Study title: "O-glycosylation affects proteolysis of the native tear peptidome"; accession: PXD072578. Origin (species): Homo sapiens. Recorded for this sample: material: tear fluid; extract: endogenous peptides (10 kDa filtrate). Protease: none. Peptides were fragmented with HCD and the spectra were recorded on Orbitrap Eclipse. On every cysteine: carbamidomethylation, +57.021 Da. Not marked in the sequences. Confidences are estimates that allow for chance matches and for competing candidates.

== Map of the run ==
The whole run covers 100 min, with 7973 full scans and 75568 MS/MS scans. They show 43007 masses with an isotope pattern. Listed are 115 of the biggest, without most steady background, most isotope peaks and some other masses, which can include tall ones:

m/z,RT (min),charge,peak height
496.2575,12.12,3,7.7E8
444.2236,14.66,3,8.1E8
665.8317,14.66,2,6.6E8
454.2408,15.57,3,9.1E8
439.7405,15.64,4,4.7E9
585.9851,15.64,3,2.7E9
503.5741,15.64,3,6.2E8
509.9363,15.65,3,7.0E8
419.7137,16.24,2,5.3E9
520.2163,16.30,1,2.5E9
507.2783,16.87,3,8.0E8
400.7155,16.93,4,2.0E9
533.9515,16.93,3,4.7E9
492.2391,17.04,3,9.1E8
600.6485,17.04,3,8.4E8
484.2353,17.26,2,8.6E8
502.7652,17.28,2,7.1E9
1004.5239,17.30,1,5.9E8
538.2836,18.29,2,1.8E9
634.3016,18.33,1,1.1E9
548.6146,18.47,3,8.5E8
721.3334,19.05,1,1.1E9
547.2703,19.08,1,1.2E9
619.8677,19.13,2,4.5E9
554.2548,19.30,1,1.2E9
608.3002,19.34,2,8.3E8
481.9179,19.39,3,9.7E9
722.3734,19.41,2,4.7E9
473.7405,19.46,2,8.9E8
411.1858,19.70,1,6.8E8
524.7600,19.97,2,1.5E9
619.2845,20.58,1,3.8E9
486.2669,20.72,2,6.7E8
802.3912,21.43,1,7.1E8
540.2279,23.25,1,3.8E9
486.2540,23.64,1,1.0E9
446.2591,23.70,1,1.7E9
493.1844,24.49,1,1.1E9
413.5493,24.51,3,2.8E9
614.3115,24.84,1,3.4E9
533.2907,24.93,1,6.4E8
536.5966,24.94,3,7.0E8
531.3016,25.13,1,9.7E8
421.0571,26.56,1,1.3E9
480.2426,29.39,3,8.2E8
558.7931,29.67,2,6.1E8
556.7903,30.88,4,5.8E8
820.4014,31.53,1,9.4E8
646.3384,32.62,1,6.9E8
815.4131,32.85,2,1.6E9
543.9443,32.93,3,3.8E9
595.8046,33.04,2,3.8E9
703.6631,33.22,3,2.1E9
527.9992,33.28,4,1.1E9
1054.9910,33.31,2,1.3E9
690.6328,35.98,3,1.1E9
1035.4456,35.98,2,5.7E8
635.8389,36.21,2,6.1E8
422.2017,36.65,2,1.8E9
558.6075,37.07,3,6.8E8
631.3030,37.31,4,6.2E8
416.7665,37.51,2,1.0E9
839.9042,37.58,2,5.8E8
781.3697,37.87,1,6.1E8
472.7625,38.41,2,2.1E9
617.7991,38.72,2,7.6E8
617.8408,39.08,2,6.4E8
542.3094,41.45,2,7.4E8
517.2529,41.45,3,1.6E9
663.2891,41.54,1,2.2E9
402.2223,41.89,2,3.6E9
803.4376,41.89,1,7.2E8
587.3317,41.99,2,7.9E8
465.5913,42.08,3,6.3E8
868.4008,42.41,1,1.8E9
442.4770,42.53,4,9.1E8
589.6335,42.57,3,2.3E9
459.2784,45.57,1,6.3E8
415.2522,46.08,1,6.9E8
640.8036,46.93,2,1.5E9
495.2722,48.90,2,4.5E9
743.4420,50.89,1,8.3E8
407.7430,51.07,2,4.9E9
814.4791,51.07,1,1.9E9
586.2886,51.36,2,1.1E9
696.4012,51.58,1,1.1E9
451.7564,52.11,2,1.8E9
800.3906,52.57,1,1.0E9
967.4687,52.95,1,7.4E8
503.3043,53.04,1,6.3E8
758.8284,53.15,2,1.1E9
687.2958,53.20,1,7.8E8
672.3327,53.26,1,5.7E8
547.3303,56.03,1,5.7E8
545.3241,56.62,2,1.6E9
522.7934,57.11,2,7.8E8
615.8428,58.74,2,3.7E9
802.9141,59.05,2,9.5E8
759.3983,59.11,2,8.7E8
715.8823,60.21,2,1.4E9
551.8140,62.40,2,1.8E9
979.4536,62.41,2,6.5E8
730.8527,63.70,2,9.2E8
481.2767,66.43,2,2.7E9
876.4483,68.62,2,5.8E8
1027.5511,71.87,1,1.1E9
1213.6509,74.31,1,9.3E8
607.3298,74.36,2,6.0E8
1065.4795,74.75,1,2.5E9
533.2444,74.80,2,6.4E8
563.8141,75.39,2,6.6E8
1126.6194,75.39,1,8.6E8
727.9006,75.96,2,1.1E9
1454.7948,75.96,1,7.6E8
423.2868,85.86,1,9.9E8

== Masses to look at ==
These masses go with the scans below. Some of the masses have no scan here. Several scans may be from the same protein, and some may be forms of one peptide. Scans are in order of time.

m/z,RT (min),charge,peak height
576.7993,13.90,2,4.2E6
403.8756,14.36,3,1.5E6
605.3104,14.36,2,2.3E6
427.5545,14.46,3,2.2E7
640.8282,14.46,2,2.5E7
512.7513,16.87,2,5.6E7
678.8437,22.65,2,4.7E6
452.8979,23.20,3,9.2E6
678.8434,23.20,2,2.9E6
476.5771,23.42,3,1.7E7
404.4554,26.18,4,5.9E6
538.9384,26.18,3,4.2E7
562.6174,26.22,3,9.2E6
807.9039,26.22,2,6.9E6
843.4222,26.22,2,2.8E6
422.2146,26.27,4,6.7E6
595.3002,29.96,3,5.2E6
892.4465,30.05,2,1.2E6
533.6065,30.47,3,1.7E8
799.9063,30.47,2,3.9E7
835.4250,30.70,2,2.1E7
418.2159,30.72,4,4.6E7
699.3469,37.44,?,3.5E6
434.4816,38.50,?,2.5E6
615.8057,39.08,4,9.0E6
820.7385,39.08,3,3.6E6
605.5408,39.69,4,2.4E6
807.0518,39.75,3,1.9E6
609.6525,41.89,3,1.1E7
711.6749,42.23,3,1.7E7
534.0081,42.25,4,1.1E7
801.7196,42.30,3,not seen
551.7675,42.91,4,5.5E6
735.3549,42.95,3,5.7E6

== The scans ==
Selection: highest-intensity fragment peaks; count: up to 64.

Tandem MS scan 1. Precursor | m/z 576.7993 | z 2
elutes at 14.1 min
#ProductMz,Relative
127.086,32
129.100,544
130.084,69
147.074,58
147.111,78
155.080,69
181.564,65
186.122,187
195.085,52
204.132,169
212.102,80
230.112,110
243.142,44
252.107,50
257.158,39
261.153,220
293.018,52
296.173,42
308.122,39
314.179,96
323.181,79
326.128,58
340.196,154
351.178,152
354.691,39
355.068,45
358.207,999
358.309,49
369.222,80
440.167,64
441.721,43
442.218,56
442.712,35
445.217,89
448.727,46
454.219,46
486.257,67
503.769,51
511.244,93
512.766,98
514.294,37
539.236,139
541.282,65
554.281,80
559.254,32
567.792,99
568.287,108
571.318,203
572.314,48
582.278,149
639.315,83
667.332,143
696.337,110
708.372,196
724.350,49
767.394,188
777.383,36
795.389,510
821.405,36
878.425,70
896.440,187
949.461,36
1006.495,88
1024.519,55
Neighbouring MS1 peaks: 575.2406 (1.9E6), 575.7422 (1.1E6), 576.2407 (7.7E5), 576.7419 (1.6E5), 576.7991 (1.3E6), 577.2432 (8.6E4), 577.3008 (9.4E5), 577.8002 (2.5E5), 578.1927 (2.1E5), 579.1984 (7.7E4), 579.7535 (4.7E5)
Peptide: AGKGMHGGVPGGK (prob. 0.99)
Fragment ions:
  127.086 PG-CO internal
  129.100 y1-H2O
  130.084 y1-NH3
  147.111 y1
  155.080 PG internal
  186.122 y2-H2O
  195.085 HG internal
  204.132 y2
  212.102 PGG internal
  243.142 y3-H2O
  252.107 HGG internal
  257.158 b3
  261.153 y3
  296.173 b4-H2O
  314.179 b4
  326.128 GMH internal
  340.196 y4-H2O
  351.178 HGGV internal
  354.691 y8++
  358.207 y4
  445.217 b5
  448.727 y10++
  454.219 KGMH internal
  512.766 y11++
  514.294 y6
  541.282 y12++
  554.281 y7-NH3
  567.792 precursor-H2O++
  568.287 precursor-NH3++
  571.318 y7
  582.278 b6
  639.315 b7
  696.337 b8
  708.372 y8
  767.394 a9
  777.383 b9-H2O
  795.389 b9
  896.440 y10
  949.461 b11
  1006.495 b12
  1024.519 y11

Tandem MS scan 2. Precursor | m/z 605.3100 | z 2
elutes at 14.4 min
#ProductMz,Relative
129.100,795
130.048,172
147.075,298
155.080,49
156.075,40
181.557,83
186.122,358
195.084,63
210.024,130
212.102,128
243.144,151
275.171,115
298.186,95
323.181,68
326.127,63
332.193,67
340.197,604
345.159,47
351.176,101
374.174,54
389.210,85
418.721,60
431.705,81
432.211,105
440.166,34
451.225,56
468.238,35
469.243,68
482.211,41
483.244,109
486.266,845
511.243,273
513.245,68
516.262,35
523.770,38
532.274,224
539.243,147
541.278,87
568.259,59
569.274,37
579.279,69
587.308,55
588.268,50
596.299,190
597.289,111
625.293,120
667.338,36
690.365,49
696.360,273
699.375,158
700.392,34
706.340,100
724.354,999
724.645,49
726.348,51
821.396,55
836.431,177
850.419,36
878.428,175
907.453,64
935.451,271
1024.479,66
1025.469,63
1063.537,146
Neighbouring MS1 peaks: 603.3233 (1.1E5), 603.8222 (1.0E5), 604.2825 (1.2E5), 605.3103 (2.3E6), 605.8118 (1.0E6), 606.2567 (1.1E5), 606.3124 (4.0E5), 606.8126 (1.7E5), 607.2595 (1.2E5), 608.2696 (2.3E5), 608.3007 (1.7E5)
Peptide: GKGMHGGVPGGKQ (prob. 0.99)
Fragment ions:
  130.048 y1-NH3
  147.075 y1
  155.080 PG internal
  186.122 b2
  212.102 PGG internal
  243.144 b3
  275.171 y2
  326.127 GMH internal
  332.193 y3
  340.197 PGGK internal
  351.176 HGGV internal
  389.210 y4
  418.721 y9++
  468.238 b11++
  469.243 y5-NH3
  483.244 a5
  486.266 y5
  511.243 b5
  523.770 b12-NH3++
  532.274 b12++
  568.259 b6
  596.299 precursor-H2O++
  597.289 a7
  625.293 b7
  696.360 a8
  699.375 y8
  706.340 b8-H2O
  724.354 b8
  821.396 b9
  836.431 y9
  878.428 b10
  907.453 a11
  935.451 b11
  1063.537 b12

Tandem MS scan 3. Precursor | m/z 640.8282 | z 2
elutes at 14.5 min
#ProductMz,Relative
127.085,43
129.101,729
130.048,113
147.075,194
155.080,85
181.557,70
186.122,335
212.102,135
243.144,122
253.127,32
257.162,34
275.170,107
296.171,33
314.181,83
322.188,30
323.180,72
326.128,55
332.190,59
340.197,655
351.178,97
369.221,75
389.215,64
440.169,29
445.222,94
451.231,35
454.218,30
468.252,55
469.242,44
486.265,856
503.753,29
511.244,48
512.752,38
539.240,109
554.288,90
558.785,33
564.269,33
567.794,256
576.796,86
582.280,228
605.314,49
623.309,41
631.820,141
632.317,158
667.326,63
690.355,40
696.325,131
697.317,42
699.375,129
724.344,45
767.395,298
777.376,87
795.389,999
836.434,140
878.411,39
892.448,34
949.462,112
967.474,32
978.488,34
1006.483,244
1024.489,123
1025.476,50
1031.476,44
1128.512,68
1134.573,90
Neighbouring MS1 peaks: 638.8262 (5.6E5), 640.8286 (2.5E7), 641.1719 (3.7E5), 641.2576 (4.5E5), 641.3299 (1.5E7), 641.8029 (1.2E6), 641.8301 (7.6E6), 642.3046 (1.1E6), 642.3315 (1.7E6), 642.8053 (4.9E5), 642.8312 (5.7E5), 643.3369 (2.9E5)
Relative to scan 2, this peptide measures about 71.04 Da heavier. The peaks in common include scan 2's y1, y2, y3, y4, y5, y8 and y9. Moved by the same mass: that scan's b2 to 257.162 (b3 here), b3 to 314.181 (b4 here), b5 to 582.280 (b6 here), b7 to 696.325 (b8 here), b8 to 795.389 (b9 here).
Peptide: AGKGMHGGVPGGKQ (prob. 0.99)
Fragment ions:
  127.085 PG-CO internal
  130.048 y1-NH3
  147.075 y1
  155.080 PG internal
  186.122 GK internal
  212.102 PGG internal
  243.144 GKG internal
  257.162 b3
  275.170 y2
  296.171 b4-H2O
  314.181 b4
  326.128 GMH internal
  332.190 y3
  340.197 PGGK internal
  351.178 HGGV internal
  389.215 y4
  445.222 b5
  454.218 KGMH internal
  469.242 y5-NH3
  486.265 y5
  503.753 b12++
  512.752 y11++
  554.288 a6
  558.785 b13-H2O++
  564.269 b6-H2O
  567.794 b13++
  576.796 y12++
  582.280 b6
  605.314 y13++
  631.820 precursor-H2O++
  632.317 precursor-NH3++
  696.325 b8
  699.375 y8
  767.395 a9
  777.376 b9-H2O
  795.389 b9
  836.434 y9
  892.448 b10
  949.462 b11
  967.474 y10
  978.488 a12
  1006.483 b12
  1024.489 y11
  1134.573 b13

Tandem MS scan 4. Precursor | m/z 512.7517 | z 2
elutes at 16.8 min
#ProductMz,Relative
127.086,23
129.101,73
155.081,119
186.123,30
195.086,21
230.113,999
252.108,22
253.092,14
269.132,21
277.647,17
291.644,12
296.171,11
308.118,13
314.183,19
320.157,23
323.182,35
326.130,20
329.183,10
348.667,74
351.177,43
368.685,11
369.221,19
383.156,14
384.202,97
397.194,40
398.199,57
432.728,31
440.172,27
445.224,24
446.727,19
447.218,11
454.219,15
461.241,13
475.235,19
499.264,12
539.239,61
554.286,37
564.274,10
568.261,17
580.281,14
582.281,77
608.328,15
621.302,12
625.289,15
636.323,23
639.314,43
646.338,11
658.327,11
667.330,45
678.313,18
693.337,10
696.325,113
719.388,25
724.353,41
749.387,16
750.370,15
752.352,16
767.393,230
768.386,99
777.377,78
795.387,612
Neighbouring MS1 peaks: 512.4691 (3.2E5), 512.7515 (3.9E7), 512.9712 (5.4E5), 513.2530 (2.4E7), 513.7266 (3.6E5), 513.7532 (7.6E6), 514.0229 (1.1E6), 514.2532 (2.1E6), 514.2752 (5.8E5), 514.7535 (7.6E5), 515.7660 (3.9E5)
Compared with scan 1, the neutral mass is about 128.10 Da lighter. The peaks in common include scan 1's b4, b5, b6, b7, b8 and b9. Moved by the same mass: scan 1's y4 to 230.113 (y3 here), y8 to 580.281 (y7 here).
Peptide: AGKGMHGGVPGG (prob. 0.95)
Fragment ions:
  127.086 PG-CO internal
  155.081 PG internal
  186.123 GK internal
  195.086 HG internal
  230.113 y3
  252.108 HGG internal
  291.644 b6++
  296.171 b4-H2O
  314.183 b4
  320.157 b7++
  326.130 GMH internal
  329.183 y4
  348.667 b8++
  351.177 HGGV internal
  398.199 b9++
  445.224 b5
  446.727 b10++
  475.235 b11++
  554.286 a6
  564.274 b6-H2O
  580.281 y7
  582.281 b6
  621.302 b7-H2O
  639.314 b7
  678.313 b8-H2O
  696.325 b8
  777.377 b9-H2O
  795.387 b9

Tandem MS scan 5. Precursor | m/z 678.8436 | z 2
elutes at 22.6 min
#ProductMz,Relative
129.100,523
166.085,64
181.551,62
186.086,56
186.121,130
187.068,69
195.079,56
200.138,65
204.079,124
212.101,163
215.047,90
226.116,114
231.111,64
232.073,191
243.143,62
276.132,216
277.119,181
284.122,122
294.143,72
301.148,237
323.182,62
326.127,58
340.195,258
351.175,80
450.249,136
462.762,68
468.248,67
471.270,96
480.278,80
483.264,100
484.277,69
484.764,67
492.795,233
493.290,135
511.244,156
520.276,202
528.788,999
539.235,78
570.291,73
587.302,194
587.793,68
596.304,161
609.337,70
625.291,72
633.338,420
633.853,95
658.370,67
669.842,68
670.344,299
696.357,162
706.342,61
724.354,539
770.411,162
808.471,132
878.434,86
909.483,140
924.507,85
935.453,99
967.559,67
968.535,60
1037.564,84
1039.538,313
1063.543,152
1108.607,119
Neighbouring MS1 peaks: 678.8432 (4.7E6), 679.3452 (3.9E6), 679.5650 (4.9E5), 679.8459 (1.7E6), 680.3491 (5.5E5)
Relative to scan 2, this peptide measures about 147.07 Da heavier. Shared peaks include that scan's b2, b3, b5, b7, b8, b10, b11 and b12. Shifted by that mass: that scan's y1 to 294.143 (y2 here), y5 to 633.338 (y6 here).
Peptide: GKGMHGGVPGGKQF (prob. 0.99)
Fragment ions:
  166.085 y1
  186.121 b2
  212.101 PGG internal
  226.116 b3-NH3
  243.143 b3
  276.132 y2-H2O
  277.119 y2-NH3
  294.143 y2
  326.127 GMH internal
  340.195 PGGK internal
  351.175 HGGV internal
  511.244 b5
  587.302 b13-H2O++
  587.793 b13-NH3++
  596.304 b13++
  625.291 b7
  633.338 y6
  669.842 precursor-H2O++
  670.344 precursor-NH3++
  696.357 a8
  706.342 b8-H2O
  724.354 b8
  878.434 b10
  935.453 b11
  1063.543 b12

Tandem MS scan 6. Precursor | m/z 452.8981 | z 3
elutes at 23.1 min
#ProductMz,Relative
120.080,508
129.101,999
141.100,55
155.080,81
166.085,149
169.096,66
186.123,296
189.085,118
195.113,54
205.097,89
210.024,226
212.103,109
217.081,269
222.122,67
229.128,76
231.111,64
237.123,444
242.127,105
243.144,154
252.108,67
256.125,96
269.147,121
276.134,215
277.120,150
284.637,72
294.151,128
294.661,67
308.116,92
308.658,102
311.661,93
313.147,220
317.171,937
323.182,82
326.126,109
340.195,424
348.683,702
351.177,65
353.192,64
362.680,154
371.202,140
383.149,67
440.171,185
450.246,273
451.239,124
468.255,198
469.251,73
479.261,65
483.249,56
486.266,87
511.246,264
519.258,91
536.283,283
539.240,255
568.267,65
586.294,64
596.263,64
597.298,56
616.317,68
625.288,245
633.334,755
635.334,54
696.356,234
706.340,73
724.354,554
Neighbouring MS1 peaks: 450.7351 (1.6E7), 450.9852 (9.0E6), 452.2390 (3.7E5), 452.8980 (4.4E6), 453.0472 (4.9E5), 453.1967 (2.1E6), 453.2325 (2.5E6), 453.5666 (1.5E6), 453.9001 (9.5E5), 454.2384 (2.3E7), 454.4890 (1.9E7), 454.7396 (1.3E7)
The same neutral mass as scan 5, in a different charge state and at about the same time. Shared peaks include that scan's b2, b3, b5, b7, b8, y1 and y6.
Peptide: GKGMHGGVPGGKQF (prob. 0.99)
Fragment ions:
  120.080 immonium F
  155.080 PG internal
  166.085 y1
  169.096 b2-NH3
  186.123 b2
  212.103 PGG internal
  243.144 b3
  252.108 HGG internal
  256.125 b5++
  276.134 y2-H2O
  277.120 y2-NH3
  284.637 b6++
  308.658 y6-NH3++
  313.147 b7++
  317.171 y6++
  326.126 GMH internal
  340.195 PGGK internal
  351.177 HGGV internal
  362.680 b8++
  371.202 GGKQ internal
  383.149 GMHG internal
  468.255 PGGKQ internal
  479.261 y4
  483.249 a5
  511.246 b5
  519.258 y5-NH3
  536.283 y5
  568.267 b6
  586.294 y12++
  616.317 y6-NH3
  625.288 b7
  633.334 y6
  696.356 a8
  706.340 b8-H2O
  724.354 b8

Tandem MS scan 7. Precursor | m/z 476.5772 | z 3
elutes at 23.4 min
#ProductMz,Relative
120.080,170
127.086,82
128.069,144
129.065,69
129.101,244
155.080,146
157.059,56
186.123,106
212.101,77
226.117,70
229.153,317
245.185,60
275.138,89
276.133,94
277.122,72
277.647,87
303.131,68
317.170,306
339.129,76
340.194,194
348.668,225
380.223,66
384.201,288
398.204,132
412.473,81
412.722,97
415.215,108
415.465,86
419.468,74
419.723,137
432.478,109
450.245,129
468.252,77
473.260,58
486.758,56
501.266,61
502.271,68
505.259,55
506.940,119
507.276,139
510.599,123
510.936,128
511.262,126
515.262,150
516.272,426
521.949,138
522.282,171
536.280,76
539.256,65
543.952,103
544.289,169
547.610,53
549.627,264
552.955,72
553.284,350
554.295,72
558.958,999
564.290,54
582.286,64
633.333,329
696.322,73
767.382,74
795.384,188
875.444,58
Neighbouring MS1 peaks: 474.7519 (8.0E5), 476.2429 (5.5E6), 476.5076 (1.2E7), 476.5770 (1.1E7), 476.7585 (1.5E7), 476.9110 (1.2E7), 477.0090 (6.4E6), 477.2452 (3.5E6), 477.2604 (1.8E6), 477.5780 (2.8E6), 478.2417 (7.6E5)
Against scan 5, the neutral mass is about 71.04 Da heavier. Recurring here: that scan's y6. Shifted by that mass: scan 5's b5 to 582.286 (b6 here), b7 to 696.322 (b8 here), b8 to 795.384 (b9 here).
Peptide: AGKGMHGGVPGGKQF (prob. 0.90)
Fragment ions:
  120.080 b3-H2O++
  129.065 b2
  212.101 PGG internal
  276.133 y2-H2O
  277.122 y2-NH3
  317.170 y6++
  340.194 PGGK internal
  348.668 b8++
  398.204 b9++
  415.215 y9-NH3++
  468.252 PGGKQ internal
  536.280 y5
  582.286 b6
  633.333 y6
  696.322 b8
  795.384 b9

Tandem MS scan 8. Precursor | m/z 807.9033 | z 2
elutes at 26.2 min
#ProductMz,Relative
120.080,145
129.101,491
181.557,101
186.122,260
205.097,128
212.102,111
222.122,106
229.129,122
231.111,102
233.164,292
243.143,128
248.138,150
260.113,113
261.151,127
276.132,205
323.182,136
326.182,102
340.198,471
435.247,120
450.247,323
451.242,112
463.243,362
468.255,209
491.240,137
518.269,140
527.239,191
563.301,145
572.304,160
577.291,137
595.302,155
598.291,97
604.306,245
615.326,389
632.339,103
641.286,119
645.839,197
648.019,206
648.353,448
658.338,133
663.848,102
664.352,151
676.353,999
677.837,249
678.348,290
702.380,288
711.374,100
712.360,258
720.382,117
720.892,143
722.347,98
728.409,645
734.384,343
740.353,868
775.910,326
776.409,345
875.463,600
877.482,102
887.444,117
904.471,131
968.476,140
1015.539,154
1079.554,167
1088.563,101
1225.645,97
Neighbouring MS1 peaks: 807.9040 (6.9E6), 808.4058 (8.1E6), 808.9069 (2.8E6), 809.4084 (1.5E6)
Peptide: GKGM[Oxidation]HGGVPGGKQFIE (prob. 0.99)
Fragment ions:
  120.080 immonium F
  186.122 b2
  212.102 PGG internal
  243.143 b3
  326.182 b4-CH4SO
  340.198 PGGK internal
  463.243 b5-CH4SO
  468.255 PGGKQ internal
  518.269 y4-H2O
  527.239 b5
  595.302 b13-H2O++
  604.306 b13++
  615.326 PGGKQF internal
  641.286 b7
  676.353 b8-CH4SO
  677.837 b14++
  712.360 a8
  722.347 b8-H2O
  734.384 b15++
  740.353 b8
  775.910 precursor-CH4SO++
  776.409 precursor-CH4SO++ iso1
  875.463 y8
  887.444 b11-CH4SO
  1015.539 b12-CH4SO
  1079.554 b12
  1088.563 y11
  1225.645 y12

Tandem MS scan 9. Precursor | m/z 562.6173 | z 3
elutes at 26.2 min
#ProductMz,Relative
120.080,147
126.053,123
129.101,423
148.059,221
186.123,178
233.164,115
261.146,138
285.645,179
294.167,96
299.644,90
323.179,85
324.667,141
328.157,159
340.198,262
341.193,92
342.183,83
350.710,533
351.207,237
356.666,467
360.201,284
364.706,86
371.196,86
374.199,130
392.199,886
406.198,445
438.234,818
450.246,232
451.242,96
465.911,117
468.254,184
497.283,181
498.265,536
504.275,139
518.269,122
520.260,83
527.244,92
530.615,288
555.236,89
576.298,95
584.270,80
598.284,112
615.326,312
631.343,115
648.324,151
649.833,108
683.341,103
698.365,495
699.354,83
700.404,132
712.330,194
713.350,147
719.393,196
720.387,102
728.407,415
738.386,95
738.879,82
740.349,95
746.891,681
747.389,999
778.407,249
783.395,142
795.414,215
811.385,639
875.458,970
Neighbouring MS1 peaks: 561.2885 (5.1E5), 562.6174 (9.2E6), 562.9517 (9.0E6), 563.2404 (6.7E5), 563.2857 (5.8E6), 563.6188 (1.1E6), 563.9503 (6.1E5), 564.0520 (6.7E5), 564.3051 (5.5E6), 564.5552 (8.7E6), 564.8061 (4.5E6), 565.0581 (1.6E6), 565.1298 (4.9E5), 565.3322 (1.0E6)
Relative to scan 8, the neutral mass is about 71.04 Da heavier. Recurring here: scan 8's y8. Shifted by that mass, divided by the ion's charge: that scan's b5 to 598.284 (b6 here), b7 to 712.330 (b8 here), b8 to 811.385 (b9 here), b14++ to 713.350 (b15++ here).
Peptide: AGKGM[Oxidation]HGGVPGGKQFIE (prob. 0.90)
Fragment ions:
  120.080 b3-H2O++
  148.059 y1
  261.146 y2
  299.644 b6++
  328.157 b7++
  340.198 PGGK internal
  356.666 b8++
  406.198 b9++
  438.234 y8++
  468.254 PGGKQ internal
  518.269 y4-H2O
  598.284 b6
  615.326 PGGKQF internal
  648.324 b8-CH4SO
  712.330 b8
  713.350 b15++
  747.389 b9-CH4SO
  778.407 y7
  783.395 a9
  811.385 b9
  875.458 y8

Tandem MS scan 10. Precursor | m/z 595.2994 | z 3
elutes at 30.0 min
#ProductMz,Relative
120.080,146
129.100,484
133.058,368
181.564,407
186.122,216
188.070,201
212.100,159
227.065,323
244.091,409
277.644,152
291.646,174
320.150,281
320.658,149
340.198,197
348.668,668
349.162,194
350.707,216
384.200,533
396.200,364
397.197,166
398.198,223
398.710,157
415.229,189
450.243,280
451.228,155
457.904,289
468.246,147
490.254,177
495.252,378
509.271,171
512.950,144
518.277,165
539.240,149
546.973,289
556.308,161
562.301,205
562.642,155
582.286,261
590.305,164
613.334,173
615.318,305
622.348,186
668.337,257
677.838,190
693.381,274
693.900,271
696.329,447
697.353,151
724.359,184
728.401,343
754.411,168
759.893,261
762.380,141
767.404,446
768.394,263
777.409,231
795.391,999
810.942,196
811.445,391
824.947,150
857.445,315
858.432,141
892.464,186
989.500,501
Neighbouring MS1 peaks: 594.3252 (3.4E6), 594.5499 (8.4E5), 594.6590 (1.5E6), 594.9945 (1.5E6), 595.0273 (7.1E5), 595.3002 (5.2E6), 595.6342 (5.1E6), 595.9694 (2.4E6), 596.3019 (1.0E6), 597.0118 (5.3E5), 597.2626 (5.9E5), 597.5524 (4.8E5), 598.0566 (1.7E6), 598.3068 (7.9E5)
Against scan 7, the neutral mass is about 356.17 Da heavier. Shared peaks include that scan's b6, b8, b8++, b9 and b9++. Shifted by that mass, divided by the ion's charge: scan 7's y5 to 892.464 (y8 here), y6 to 989.500 (y9 here), y6++ to 495.252 (y9++ here).
Peptide: AGKGMHGGVPGGKQFIEN (prob. 0.90)
Fragment ions:
  120.080 b3-H2O++
  133.058 y1
  244.091 y2-H2O
  291.646 b6++
  320.150 b7++
  340.198 PGGK internal
  348.668 b8++
  398.198 b9++
  495.252 y9++
  582.286 b6
  696.329 b8
  795.391 b9
  892.464 y8
  989.500 y9

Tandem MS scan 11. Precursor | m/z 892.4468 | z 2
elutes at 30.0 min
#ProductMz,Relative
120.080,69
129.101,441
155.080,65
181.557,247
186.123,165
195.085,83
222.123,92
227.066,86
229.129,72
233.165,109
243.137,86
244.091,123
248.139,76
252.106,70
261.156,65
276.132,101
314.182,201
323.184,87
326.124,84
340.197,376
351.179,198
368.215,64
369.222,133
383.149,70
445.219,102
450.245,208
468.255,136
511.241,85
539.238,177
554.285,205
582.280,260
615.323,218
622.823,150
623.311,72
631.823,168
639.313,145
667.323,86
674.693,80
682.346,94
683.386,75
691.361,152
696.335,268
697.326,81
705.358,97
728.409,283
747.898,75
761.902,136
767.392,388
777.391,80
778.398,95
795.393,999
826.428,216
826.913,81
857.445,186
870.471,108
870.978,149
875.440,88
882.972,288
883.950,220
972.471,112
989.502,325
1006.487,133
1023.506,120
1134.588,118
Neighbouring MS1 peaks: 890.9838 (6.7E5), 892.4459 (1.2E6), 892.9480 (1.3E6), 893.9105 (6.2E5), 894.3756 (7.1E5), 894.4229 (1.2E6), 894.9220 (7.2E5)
Same neutral mass as scan 10, at another charge and at about the same time. Recurring here: scan 10's b6, b8, b9 and y9.
Peptide: AGKGMHGGVPGGKQFIEN (prob. 0.99)
Fragment ions:
  120.080 immonium F
  155.080 PG internal
  186.123 GK internal
  195.085 HG internal
  244.091 y2-H2O
  248.139 QF-CO internal
  276.132 QF internal
  314.182 b4
  340.197 PGGK internal
  351.179 HGGV internal
  383.149 GMHG internal
  445.219 b5
  468.255 PGGKQ internal
  554.285 a6
  582.280 b6
  615.323 PGGKQF internal
  622.823 b14-H2O++
  623.311 b14-NH3++
  631.823 b14++
  639.313 b7
  696.335 b8
  705.358 b15++
  761.902 b16++
  767.392 a9
  777.391 b9-H2O
  778.398 y6
  795.393 b9
  826.428 b17++
  972.471 y9-NH3
  989.502 y9
  1006.487 b12
  1134.588 b13

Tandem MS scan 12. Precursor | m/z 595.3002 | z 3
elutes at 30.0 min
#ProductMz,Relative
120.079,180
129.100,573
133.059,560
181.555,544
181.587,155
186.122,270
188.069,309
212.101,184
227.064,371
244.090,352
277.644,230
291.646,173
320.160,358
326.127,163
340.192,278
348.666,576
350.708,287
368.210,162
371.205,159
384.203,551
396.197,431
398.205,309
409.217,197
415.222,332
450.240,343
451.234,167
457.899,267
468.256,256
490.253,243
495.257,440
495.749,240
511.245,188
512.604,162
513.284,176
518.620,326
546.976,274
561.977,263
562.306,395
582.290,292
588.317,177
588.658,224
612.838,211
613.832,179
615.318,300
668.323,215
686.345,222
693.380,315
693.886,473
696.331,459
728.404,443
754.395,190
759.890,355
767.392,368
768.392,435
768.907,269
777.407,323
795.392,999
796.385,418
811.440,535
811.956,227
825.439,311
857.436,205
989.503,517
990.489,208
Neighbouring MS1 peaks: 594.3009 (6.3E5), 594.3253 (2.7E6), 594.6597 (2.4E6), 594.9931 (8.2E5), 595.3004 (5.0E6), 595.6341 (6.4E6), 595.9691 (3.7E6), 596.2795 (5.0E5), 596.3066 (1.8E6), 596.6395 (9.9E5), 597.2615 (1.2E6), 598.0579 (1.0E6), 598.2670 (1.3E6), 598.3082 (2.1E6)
The same neutral mass as scan 11, at another charge and at about the same time. The peaks in common include scan 11's b6, b8, b9 and y9.
Peptide: AGKGMHGGVPGGKQFIEN (prob. 0.90)
Fragment ions:
  120.079 b3-H2O++
  133.059 y1
  244.090 y2-H2O
  291.646 b6++
  320.160 b7++
  326.127 GMH internal
  348.666 b8++
  371.205 GGKQ internal
  398.205 b9++
  409.217 y7-H2O++
  468.256 PGGKQ internal
  495.257 y9++
  582.290 b6
  696.331 b8
  795.392 b9
  989.503 y9

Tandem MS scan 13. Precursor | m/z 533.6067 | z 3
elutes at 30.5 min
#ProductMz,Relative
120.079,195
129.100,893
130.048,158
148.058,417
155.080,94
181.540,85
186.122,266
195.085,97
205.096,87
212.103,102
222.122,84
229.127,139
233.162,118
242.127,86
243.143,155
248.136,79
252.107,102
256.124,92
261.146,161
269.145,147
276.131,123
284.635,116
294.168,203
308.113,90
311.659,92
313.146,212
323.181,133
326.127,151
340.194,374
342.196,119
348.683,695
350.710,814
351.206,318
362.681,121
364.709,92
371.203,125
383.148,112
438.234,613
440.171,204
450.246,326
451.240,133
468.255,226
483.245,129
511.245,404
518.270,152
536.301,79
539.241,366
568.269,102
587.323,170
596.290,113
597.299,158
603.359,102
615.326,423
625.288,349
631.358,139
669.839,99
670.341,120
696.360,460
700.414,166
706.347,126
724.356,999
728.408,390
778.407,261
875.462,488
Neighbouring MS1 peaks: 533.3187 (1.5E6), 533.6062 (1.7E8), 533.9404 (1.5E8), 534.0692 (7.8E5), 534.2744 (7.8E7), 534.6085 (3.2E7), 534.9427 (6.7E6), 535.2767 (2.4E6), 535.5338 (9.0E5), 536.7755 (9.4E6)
Relative to scan 8, this peptide measures about 15.99 Da lighter. Shared peaks include scan 8's b2, b3 and y8. Shifted by that mass, divided by the ion's charge: scan 8's b5 to 511.245, b7 to 625.288, b8 to 724.356, b14++ to 669.839.
Peptide: GKGMHGGVPGGKQFIE (prob. 0.99)
Fragment ions:
  120.079 immonium F
  130.048 y1-H2O
  148.058 y1
  186.122 b2
  212.103 PGG internal
  243.143 b3
  252.107 HGG internal
  256.124 b5++
  261.146 y2
  284.635 b6++
  313.146 b7++
  326.127 GMH internal
  362.681 b8++
  371.203 GGKQ internal
  383.148 GMHG internal
  438.234 y8++
  468.255 PGGKQ internal
  483.245 a5
  511.245 b5
  518.270 y4-H2O
  568.269 b6
  615.326 PGGKQF internal
  625.288 b7
  669.839 b14++
  670.341 b14++ iso1
  696.360 a8
  706.347 b8-H2O
  724.356 b8
  778.407 y7
  875.462 y8

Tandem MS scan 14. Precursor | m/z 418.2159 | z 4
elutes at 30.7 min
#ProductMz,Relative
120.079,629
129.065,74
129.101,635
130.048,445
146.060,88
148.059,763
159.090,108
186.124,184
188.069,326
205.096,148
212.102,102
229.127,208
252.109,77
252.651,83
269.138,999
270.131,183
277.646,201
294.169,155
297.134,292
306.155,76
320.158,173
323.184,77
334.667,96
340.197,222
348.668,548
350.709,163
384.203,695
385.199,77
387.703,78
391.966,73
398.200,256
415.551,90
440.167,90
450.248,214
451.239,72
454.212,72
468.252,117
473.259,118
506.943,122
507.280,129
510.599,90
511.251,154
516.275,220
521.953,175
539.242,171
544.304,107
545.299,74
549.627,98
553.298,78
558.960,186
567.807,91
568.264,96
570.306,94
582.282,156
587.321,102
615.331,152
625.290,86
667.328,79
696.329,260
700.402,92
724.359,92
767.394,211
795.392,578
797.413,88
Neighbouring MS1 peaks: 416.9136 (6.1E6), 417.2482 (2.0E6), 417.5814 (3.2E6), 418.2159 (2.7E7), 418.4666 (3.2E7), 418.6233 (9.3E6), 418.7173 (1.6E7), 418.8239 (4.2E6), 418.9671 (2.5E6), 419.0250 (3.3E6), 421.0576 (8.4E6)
Relative to scan 9, the neutral mass is about 16.00 Da lighter. Shared peaks include that scan's y1. Shifted by that mass, divided by the ion's charge: that scan's b6 to 582.282, b7++ to 320.158, b8 to 696.329, b8++ to 348.668, b9 to 795.392.
Peptide: AGKGMHGGVPGGKQFIE (prob. 0.90)
Fragment ions:
  120.079 b3-H2O++
  129.065 b2
  130.048 y1-H2O
  148.059 y1
  212.102 PGG internal
  252.109 HGG internal
  320.158 b7++
  340.197 PGGK internal
  348.668 b8++
  398.200 b9++
  507.280 y10-H2O++
  516.275 y10++
  582.282 b6
  696.329 b8
  767.394 a9
  795.392 b9

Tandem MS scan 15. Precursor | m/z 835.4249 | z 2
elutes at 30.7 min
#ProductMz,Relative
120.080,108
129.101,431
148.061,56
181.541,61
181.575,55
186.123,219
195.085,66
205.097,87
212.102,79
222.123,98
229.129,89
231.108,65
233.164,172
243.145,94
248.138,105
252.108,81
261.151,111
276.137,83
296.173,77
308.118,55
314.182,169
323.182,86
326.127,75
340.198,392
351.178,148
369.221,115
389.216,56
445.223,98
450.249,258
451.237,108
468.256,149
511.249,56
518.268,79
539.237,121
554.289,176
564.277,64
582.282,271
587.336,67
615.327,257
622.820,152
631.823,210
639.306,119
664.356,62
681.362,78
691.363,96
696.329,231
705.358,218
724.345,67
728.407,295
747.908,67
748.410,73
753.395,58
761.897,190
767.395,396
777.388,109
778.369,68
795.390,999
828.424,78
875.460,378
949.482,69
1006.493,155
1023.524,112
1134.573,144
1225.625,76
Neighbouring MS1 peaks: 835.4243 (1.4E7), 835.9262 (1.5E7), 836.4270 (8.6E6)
Same neutral mass as scan 14, at another charge and at about the same time. Shared peaks include that scan's b6, b8, b9 and y1.
Peptide: AGKGMHGGVPGGKQFIE (prob. 0.99)
Fragment ions:
  120.080 immonium F
  148.061 y1
  186.123 GK internal
  212.102 PGG internal
  243.145 GKG internal
  248.138 QF-CO internal
  252.108 HGG internal
  276.137 QF internal
  296.173 b4-H2O
  314.182 b4
  326.127 GMH internal
  340.198 PGGK internal
  351.178 HGGV internal
  389.216 QFI internal
  445.223 b5
  468.256 PGGKQ internal
  518.268 y4-H2O
  554.289 a6
  564.277 b6-H2O
  582.282 b6
  615.327 PGGKQF internal
  622.820 b14-H2O++
  631.823 b14++
  639.306 b7
  664.356 y5
  696.329 b8
  705.358 b15++
  753.395 b16-NH3++
  761.897 b16++
  767.395 a9
  777.388 b9-H2O
  778.369 b9-NH3
  795.390 b9
  875.460 y8
  949.482 b11
  1006.493 b12
  1134.573 b13
  1225.625 y12

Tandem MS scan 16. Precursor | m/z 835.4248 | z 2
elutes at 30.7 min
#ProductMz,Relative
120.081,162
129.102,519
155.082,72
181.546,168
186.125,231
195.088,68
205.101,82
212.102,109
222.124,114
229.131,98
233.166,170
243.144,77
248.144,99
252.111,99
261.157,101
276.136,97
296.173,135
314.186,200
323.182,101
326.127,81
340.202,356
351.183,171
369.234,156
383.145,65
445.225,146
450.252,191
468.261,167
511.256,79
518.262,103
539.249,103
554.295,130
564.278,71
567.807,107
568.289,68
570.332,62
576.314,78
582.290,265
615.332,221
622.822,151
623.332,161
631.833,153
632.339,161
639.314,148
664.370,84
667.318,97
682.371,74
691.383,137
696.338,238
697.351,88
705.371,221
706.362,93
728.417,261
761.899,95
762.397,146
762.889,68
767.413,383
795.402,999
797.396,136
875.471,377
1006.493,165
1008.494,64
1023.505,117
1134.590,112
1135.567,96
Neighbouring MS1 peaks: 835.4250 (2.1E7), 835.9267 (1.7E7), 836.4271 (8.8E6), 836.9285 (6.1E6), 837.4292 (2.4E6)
The same precursor as scan 15 and at about the same time. Shared peaks include scan 15's b9, b12, b13, b14++, b15++, b16++, y5 and y8.
Peptide: AGKGMHGGVPGGKQFIE (prob. 0.99)
Fragment ions:
  120.081 immonium F
  252.111 HGG internal
  296.173 b4-H2O
  314.186 b4
  340.202 PGGK internal
  351.183 HGGV internal
  445.225 b5
  468.261 PGGKQ internal
  518.262 y4-H2O
  554.295 a6
  564.278 b6-H2O
  567.807 b13++
  582.290 b6
  615.332 PGGKQF internal
  622.822 b14-H2O++
  631.833 b14++
  632.339 b14++ iso1
  639.314 b7
  664.370 y5
  696.338 b8
  705.371 b15++
  761.899 b16++
  762.397 y15-H2O++
  762.889 y15-NH3++
  795.402 b9
  875.471 y8
  1006.493 b12
  1134.590 b13

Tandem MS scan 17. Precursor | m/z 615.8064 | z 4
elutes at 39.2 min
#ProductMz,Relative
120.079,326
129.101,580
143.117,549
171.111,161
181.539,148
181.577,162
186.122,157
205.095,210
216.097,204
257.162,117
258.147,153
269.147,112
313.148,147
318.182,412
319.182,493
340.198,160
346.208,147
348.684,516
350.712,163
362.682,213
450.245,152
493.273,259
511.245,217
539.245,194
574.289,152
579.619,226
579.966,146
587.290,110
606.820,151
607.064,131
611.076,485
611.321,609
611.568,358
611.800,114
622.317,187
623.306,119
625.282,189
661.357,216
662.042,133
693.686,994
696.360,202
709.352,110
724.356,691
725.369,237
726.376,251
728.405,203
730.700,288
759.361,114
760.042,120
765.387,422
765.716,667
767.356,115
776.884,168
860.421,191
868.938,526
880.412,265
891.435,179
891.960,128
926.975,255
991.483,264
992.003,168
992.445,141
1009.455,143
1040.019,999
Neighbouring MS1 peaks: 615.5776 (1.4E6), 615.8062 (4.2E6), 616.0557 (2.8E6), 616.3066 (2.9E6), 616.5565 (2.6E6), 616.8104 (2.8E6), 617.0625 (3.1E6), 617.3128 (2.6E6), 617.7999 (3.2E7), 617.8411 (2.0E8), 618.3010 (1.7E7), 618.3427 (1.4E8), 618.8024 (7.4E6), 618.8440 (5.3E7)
Against scan 13, this peptide measures about 861.40 Da heavier. The peaks in common include scan 13's b2, b5, b7, b7++, b8 and b8++. Shifted by that mass, divided by the ion's charge: scan 13's y1 to 1009.455 (y9 here), y8++ to 868.938 (y16++ here).
Peptide: GKGMHGGVPGGKQFIENGSEFAQK (prob. 0.90)
Fragment ions:
  120.079 immonium F
  129.101 y1-H2O
  186.122 b2
  257.162 y2-H2O
  258.147 y2-NH3
  313.148 b7++
  340.198 PGGK internal
  346.208 y3
  362.682 b8++
  493.273 y4
  511.245 b5
  579.619 y16+++
  587.290 b13-H2O++
  622.317 y5
  625.282 b7
  696.360 y20+++
  709.352 y6
  724.356 b8
  726.376 b15++
  860.421 b10-H2O
  868.938 y16++
  880.412 y8
  992.445 y9-NH3
  1009.455 y9

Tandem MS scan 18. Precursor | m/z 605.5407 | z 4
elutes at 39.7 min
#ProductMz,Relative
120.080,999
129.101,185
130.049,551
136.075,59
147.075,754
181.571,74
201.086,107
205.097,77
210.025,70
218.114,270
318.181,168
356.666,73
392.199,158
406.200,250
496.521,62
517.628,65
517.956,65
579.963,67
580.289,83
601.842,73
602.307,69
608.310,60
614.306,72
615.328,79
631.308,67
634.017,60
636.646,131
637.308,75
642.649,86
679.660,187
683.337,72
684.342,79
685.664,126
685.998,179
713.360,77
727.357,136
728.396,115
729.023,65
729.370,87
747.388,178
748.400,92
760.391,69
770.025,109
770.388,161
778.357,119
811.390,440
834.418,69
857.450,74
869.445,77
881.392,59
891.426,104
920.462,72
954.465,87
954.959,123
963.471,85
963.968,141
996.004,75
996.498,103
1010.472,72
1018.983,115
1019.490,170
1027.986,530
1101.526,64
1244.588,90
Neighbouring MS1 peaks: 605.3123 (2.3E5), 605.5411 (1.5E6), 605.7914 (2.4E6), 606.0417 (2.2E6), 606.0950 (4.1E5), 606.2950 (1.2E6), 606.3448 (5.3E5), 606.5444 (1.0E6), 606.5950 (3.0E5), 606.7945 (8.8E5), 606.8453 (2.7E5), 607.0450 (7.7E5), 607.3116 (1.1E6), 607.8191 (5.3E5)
Compared with scan 9, the neutral mass is about 733.30 Da heavier. Shared peaks include that scan's b8++, b9, b9++ and b15++.
Peptide: AGKGM[Oxidation]HGGVPGGKQFIENGSEFAQ (prob. 0.90)
Fragment ions:
  120.080 b3-H2O++
  130.049 y1-NH3
  147.075 y1
  201.086 y2-NH3
  218.114 y2
  356.666 b8++
  406.200 b9++
  615.328 PGGKQF internal
  631.308 b14-NH3++
  642.649 b20+++
  685.664 b21+++
  685.998 b21+++ iso1
  713.360 b15++
  747.388 b9-CH4SO
  811.390 b9
  834.418 b17++
  954.465 b20-H2O++
  954.959 b20-NH3++
  963.471 b20++
  963.968 b20++ iso1
  1018.983 b21-H2O++
  1019.490 b21-NH3++
  1027.986 b21++
  1101.526 b22++

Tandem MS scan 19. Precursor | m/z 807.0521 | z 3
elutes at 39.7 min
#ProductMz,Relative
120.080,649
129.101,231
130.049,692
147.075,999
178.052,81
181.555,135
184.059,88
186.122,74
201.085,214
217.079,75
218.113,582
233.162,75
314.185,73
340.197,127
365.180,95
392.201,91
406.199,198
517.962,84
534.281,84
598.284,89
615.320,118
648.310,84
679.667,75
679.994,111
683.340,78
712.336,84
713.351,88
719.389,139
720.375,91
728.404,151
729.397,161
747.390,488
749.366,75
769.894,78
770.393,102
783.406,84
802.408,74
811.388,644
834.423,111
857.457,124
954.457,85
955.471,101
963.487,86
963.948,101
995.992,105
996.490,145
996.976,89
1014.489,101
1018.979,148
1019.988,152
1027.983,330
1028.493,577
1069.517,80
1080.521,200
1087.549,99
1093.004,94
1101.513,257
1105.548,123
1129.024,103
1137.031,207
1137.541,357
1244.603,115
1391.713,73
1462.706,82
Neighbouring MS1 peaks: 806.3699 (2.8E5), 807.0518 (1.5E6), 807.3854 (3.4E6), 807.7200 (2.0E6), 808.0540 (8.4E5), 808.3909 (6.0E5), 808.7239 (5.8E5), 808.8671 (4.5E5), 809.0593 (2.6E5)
The same neutral mass as scan 18, at another charge and at about the same time. The peaks in common include that scan's b9++, b15++, b17++, b20++, b21++, b22++, y1 and y2.
Peptide: AGKGM[Oxidation]HGGVPGGKQFIENGSEFAQ (prob. 0.90)
Fragment ions:
  120.080 b3-H2O++
  130.049 y1-NH3
  147.075 y1
  186.122 GK internal
  201.085 y2-NH3
  217.079 SE internal
  218.113 y2
  314.185 b4
  340.197 PGGK internal
  365.180 y3
  406.199 b9++
  598.284 b6
  615.320 PGGKQF internal
  713.351 b15++
  747.390 b9-CH4SO
  769.894 b16++
  770.393 b16++ iso1
  811.388 b9
  834.423 b17++
  954.457 b20-H2O++
  963.487 b20++
  1018.979 b21-H2O++
  1027.983 b21++
  1028.493 b21++ iso1
  1093.004 b22-NH3++
  1101.513 b22++
  1137.031 b23++
  1137.541 y22-NH3++

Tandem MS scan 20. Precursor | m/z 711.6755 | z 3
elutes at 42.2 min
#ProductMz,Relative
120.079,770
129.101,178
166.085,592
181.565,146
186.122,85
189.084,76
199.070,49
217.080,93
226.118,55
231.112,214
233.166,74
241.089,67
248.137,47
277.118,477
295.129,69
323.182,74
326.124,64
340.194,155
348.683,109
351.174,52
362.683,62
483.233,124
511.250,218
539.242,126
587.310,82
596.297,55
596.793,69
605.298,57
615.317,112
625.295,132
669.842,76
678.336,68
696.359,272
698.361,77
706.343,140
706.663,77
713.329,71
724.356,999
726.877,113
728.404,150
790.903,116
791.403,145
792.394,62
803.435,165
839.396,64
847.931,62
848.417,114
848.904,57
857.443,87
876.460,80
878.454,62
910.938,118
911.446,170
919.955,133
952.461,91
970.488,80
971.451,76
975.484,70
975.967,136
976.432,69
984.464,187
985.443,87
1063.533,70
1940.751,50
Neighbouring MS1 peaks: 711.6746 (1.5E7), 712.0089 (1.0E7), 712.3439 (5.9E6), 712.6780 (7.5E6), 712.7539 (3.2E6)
Relative to scan 17, this peptide measures about 327.19 Da lighter. Recurring here: scan 17's b2, b5, b7, b8 and b8++. Moved by the same mass: scan 17's y4 to 166.085 (y1 here), y5 to 295.129 (y2 here).
Peptide: GKGMHGGVPGGKQFIENGSEF (prob. 0.99)
Fragment ions:
  120.079 immonium F
  166.085 y1
  186.122 b2
  199.070 SE-H2O internal
  217.080 SE internal
  226.118 b3-NH3
  277.118 y2-H2O
  295.129 y2
  362.683 b8++
  511.250 b5
  587.310 b13-H2O++
  596.297 b13++
  596.793 b13++ iso1
  625.295 b7
  669.842 b14++
  696.359 a8
  706.343 b8-H2O
  724.356 b8
  790.903 b16++
  791.403 b16++ iso1
  839.396 b17-NH3++
  847.931 b17++
  910.938 b19-H2O++
  911.446 b19-NH3++
  919.955 b19++
  975.484 b20-H2O++
  975.967 b20-NH3++
  984.464 b20++
  1063.533 b12

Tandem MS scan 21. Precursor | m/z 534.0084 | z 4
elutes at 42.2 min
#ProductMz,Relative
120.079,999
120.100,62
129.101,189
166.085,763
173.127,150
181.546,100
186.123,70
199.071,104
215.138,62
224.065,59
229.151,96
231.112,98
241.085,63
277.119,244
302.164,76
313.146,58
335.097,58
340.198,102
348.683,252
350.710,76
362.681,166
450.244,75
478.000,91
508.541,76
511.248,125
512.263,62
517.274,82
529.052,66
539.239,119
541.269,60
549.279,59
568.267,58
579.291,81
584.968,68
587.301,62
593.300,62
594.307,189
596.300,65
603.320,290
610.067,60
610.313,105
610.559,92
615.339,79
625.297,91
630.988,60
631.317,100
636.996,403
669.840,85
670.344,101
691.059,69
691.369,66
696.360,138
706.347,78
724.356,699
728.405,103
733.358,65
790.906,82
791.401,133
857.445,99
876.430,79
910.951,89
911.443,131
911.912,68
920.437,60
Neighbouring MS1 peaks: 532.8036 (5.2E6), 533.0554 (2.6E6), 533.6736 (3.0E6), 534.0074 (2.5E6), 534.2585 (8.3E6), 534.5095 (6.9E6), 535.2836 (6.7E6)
Same neutral mass as scan 20, at another charge and at about the same time. Recurring here: scan 20's b5, b7, b8, b8++, b13++, b14++, b16++ and y1.
Peptide: GKGMHGGVPGGKQFIENGSEF (prob. 0.99)
Fragment ions:
  120.079 immonium F
  166.085 y1
  186.123 b2
  277.119 y2-H2O
  313.146 b7++
  340.198 PGGK internal
  362.681 b8++
  511.248 b5
  568.267 b6
  587.301 b13-H2O++
  596.300 b13++
  625.297 b7
  669.840 b14++
  670.344 b14++ iso1
  696.360 a8
  706.347 b8-H2O
  724.356 b8
  790.906 b16++
  791.401 b16++ iso1
  876.430 b18++
  910.951 b19-H2O++
  911.443 b19-NH3++

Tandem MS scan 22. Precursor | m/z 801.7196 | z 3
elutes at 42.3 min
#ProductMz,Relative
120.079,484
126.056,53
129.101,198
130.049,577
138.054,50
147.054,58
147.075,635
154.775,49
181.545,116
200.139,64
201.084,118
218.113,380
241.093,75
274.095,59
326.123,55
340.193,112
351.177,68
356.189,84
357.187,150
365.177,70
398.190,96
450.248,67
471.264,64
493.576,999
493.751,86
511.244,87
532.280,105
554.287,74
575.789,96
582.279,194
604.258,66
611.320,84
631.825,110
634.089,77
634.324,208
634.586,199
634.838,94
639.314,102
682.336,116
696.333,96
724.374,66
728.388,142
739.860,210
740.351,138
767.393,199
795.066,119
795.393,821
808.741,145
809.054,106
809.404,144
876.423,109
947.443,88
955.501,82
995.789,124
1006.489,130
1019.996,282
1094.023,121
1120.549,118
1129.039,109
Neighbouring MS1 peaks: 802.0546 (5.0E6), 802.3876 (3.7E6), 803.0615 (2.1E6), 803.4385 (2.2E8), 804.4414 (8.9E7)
Relative to scan 18, the neutral mass is about 16.00 Da lighter. The peaks in common include that scan's y1 and y2. Shifted by that mass, divided by the ion's charge: that scan's b9 to 795.393, b21++ to 1019.996.
Peptide: AGKGMHGGVPGGKQFIENGSEFAQ (prob. 0.90)
Fragment ions:
  120.079 b3-H2O++
  130.049 y1-NH3
  147.075 y1
  201.084 y2-NH3
  218.113 y2
  351.177 HGGV internal
  365.177 y3
  554.287 a6
  582.279 b6
  631.825 b14++
  639.314 b7
  696.333 b8
  767.393 a9
  795.393 b9
  1006.489 b12
  1019.996 b21++
  1120.549 b23-NH3++
  1129.039 b23++

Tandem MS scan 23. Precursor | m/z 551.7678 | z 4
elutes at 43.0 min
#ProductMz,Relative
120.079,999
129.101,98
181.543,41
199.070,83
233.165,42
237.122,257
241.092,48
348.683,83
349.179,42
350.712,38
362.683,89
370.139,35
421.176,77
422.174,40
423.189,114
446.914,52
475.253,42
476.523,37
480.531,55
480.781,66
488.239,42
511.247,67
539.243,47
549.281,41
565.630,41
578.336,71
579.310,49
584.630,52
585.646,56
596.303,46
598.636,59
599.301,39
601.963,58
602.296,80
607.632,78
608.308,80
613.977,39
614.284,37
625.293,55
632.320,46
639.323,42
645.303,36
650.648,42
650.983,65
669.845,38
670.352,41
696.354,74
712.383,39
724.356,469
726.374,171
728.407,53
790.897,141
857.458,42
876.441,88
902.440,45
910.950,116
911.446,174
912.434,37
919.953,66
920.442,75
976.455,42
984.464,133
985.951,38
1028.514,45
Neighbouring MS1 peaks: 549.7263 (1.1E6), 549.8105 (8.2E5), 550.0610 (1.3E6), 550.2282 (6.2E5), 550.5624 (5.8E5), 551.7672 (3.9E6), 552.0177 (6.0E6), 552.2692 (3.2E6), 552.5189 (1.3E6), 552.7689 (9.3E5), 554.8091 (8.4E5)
Compared with scan 20, the neutral mass is about 71.04 Da heavier. The peaks in common include that scan's b7, b8, b8++, b13++, b14++, b16++, b19++ and b20++. Moved by the same mass: scan 20's y1 to 237.122 (y2 here).
Peptide: GKGMHGGVPGGKQFIENGSEFA (prob. 0.99)
Fragment ions:
  120.079 immonium F
  237.122 y2
  362.683 b8++
  421.176 GSEF internal
  511.247 b5
  565.630 b17+++
  584.630 b18+++
  596.303 b13++
  625.293 b7
  669.845 b14++
  670.352 b14++ iso1
  724.356 b8
  726.374 b15++
  790.897 b16++
  876.441 b18++
  910.950 b19-H2O++
  911.446 b19-NH3++
  919.953 b19++
  984.464 b20++

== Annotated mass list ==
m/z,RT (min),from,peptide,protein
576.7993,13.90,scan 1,AGKGMHGGVPGGK,LACRT
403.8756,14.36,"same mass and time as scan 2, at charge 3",GKGMHGGVPGGKQ,LACRT
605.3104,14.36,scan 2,GKGMHGGVPGGKQ,LACRT
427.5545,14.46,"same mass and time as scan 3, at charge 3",AGKGMHGGVPGGKQ,LACRT
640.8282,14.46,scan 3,AGKGMHGGVPGGKQ,LACRT
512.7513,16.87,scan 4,AGKGMHGGVPGG,LACRT
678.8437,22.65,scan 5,GKGMHGGVPGGKQF,LACRT
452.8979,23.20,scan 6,GKGMHGGVPGGKQF,LACRT
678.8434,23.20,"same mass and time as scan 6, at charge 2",GKGMHGGVPGGKQF,LACRT
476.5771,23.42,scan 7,AGKGMHGGVPGGKQF,LACRT
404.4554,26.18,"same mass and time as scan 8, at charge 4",GKGM[Oxidation]HGGVPGGKQFIE,LACRT
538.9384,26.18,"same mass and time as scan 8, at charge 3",GKGM[Oxidation]HGGVPGGKQFIE,LACRT
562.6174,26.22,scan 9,AGKGM[Oxidation]HGGVPGGKQFIE,LACRT
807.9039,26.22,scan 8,GKGM[Oxidation]HGGVPGGKQFIE,LACRT
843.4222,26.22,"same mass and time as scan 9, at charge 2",AGKGM[Oxidation]HGGVPGGKQFIE,LACRT
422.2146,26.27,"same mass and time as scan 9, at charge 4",AGKGM[Oxidation]HGGVPGGKQFIE,LACRT
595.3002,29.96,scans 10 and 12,AGKGMHGGVPGGKQFIEN,LACRT
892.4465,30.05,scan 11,AGKGMHGGVPGGKQFIEN,LACRT
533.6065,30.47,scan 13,GKGMHGGVPGGKQFIE,LACRT
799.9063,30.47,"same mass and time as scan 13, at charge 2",GKGMHGGVPGGKQFIE,LACRT
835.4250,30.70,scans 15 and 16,AGKGMHGGVPGGKQFIE,LACRT
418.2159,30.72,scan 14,AGKGMHGGVPGGKQFIE,LACRT
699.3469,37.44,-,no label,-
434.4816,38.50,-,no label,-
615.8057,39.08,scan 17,GKGMHGGVPGGKQFIENGSEFAQK,LACRT
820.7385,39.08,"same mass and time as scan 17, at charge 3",GKGMHGGVPGGKQFIENGSEFAQK,LACRT
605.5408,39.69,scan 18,AGKGM[Oxidation]HGGVPGGKQFIENGSEFAQ,LACRT
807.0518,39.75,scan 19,AGKGM[Oxidation]HGGVPGGKQFIENGSEFAQ,LACRT
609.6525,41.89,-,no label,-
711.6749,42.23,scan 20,GKGMHGGVPGGKQFIENGSEF,LACRT
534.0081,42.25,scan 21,GKGMHGGVPGGKQFIENGSEF,LACRT
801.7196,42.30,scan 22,AGKGMHGGVPGGKQFIENGSEFAQ,LACRT
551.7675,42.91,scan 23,GKGMHGGVPGGKQFIENGSEFA,LACRT
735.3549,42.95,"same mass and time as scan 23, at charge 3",GKGMHGGVPGGKQFIENGSEFA,LACRT

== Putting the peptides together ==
- Scans 1, 2, 3, 4, 5, 6, 7, 8, 9, 10, 11, 12, 13, 14, 15, 16, 17, 18, 19, 20, 21, 22 and 23: 13 peptides of Extracellular glycoprotein lacritin (LACRT, Q9GZZ8). These scans cover residues 102-126 of its 138 residues.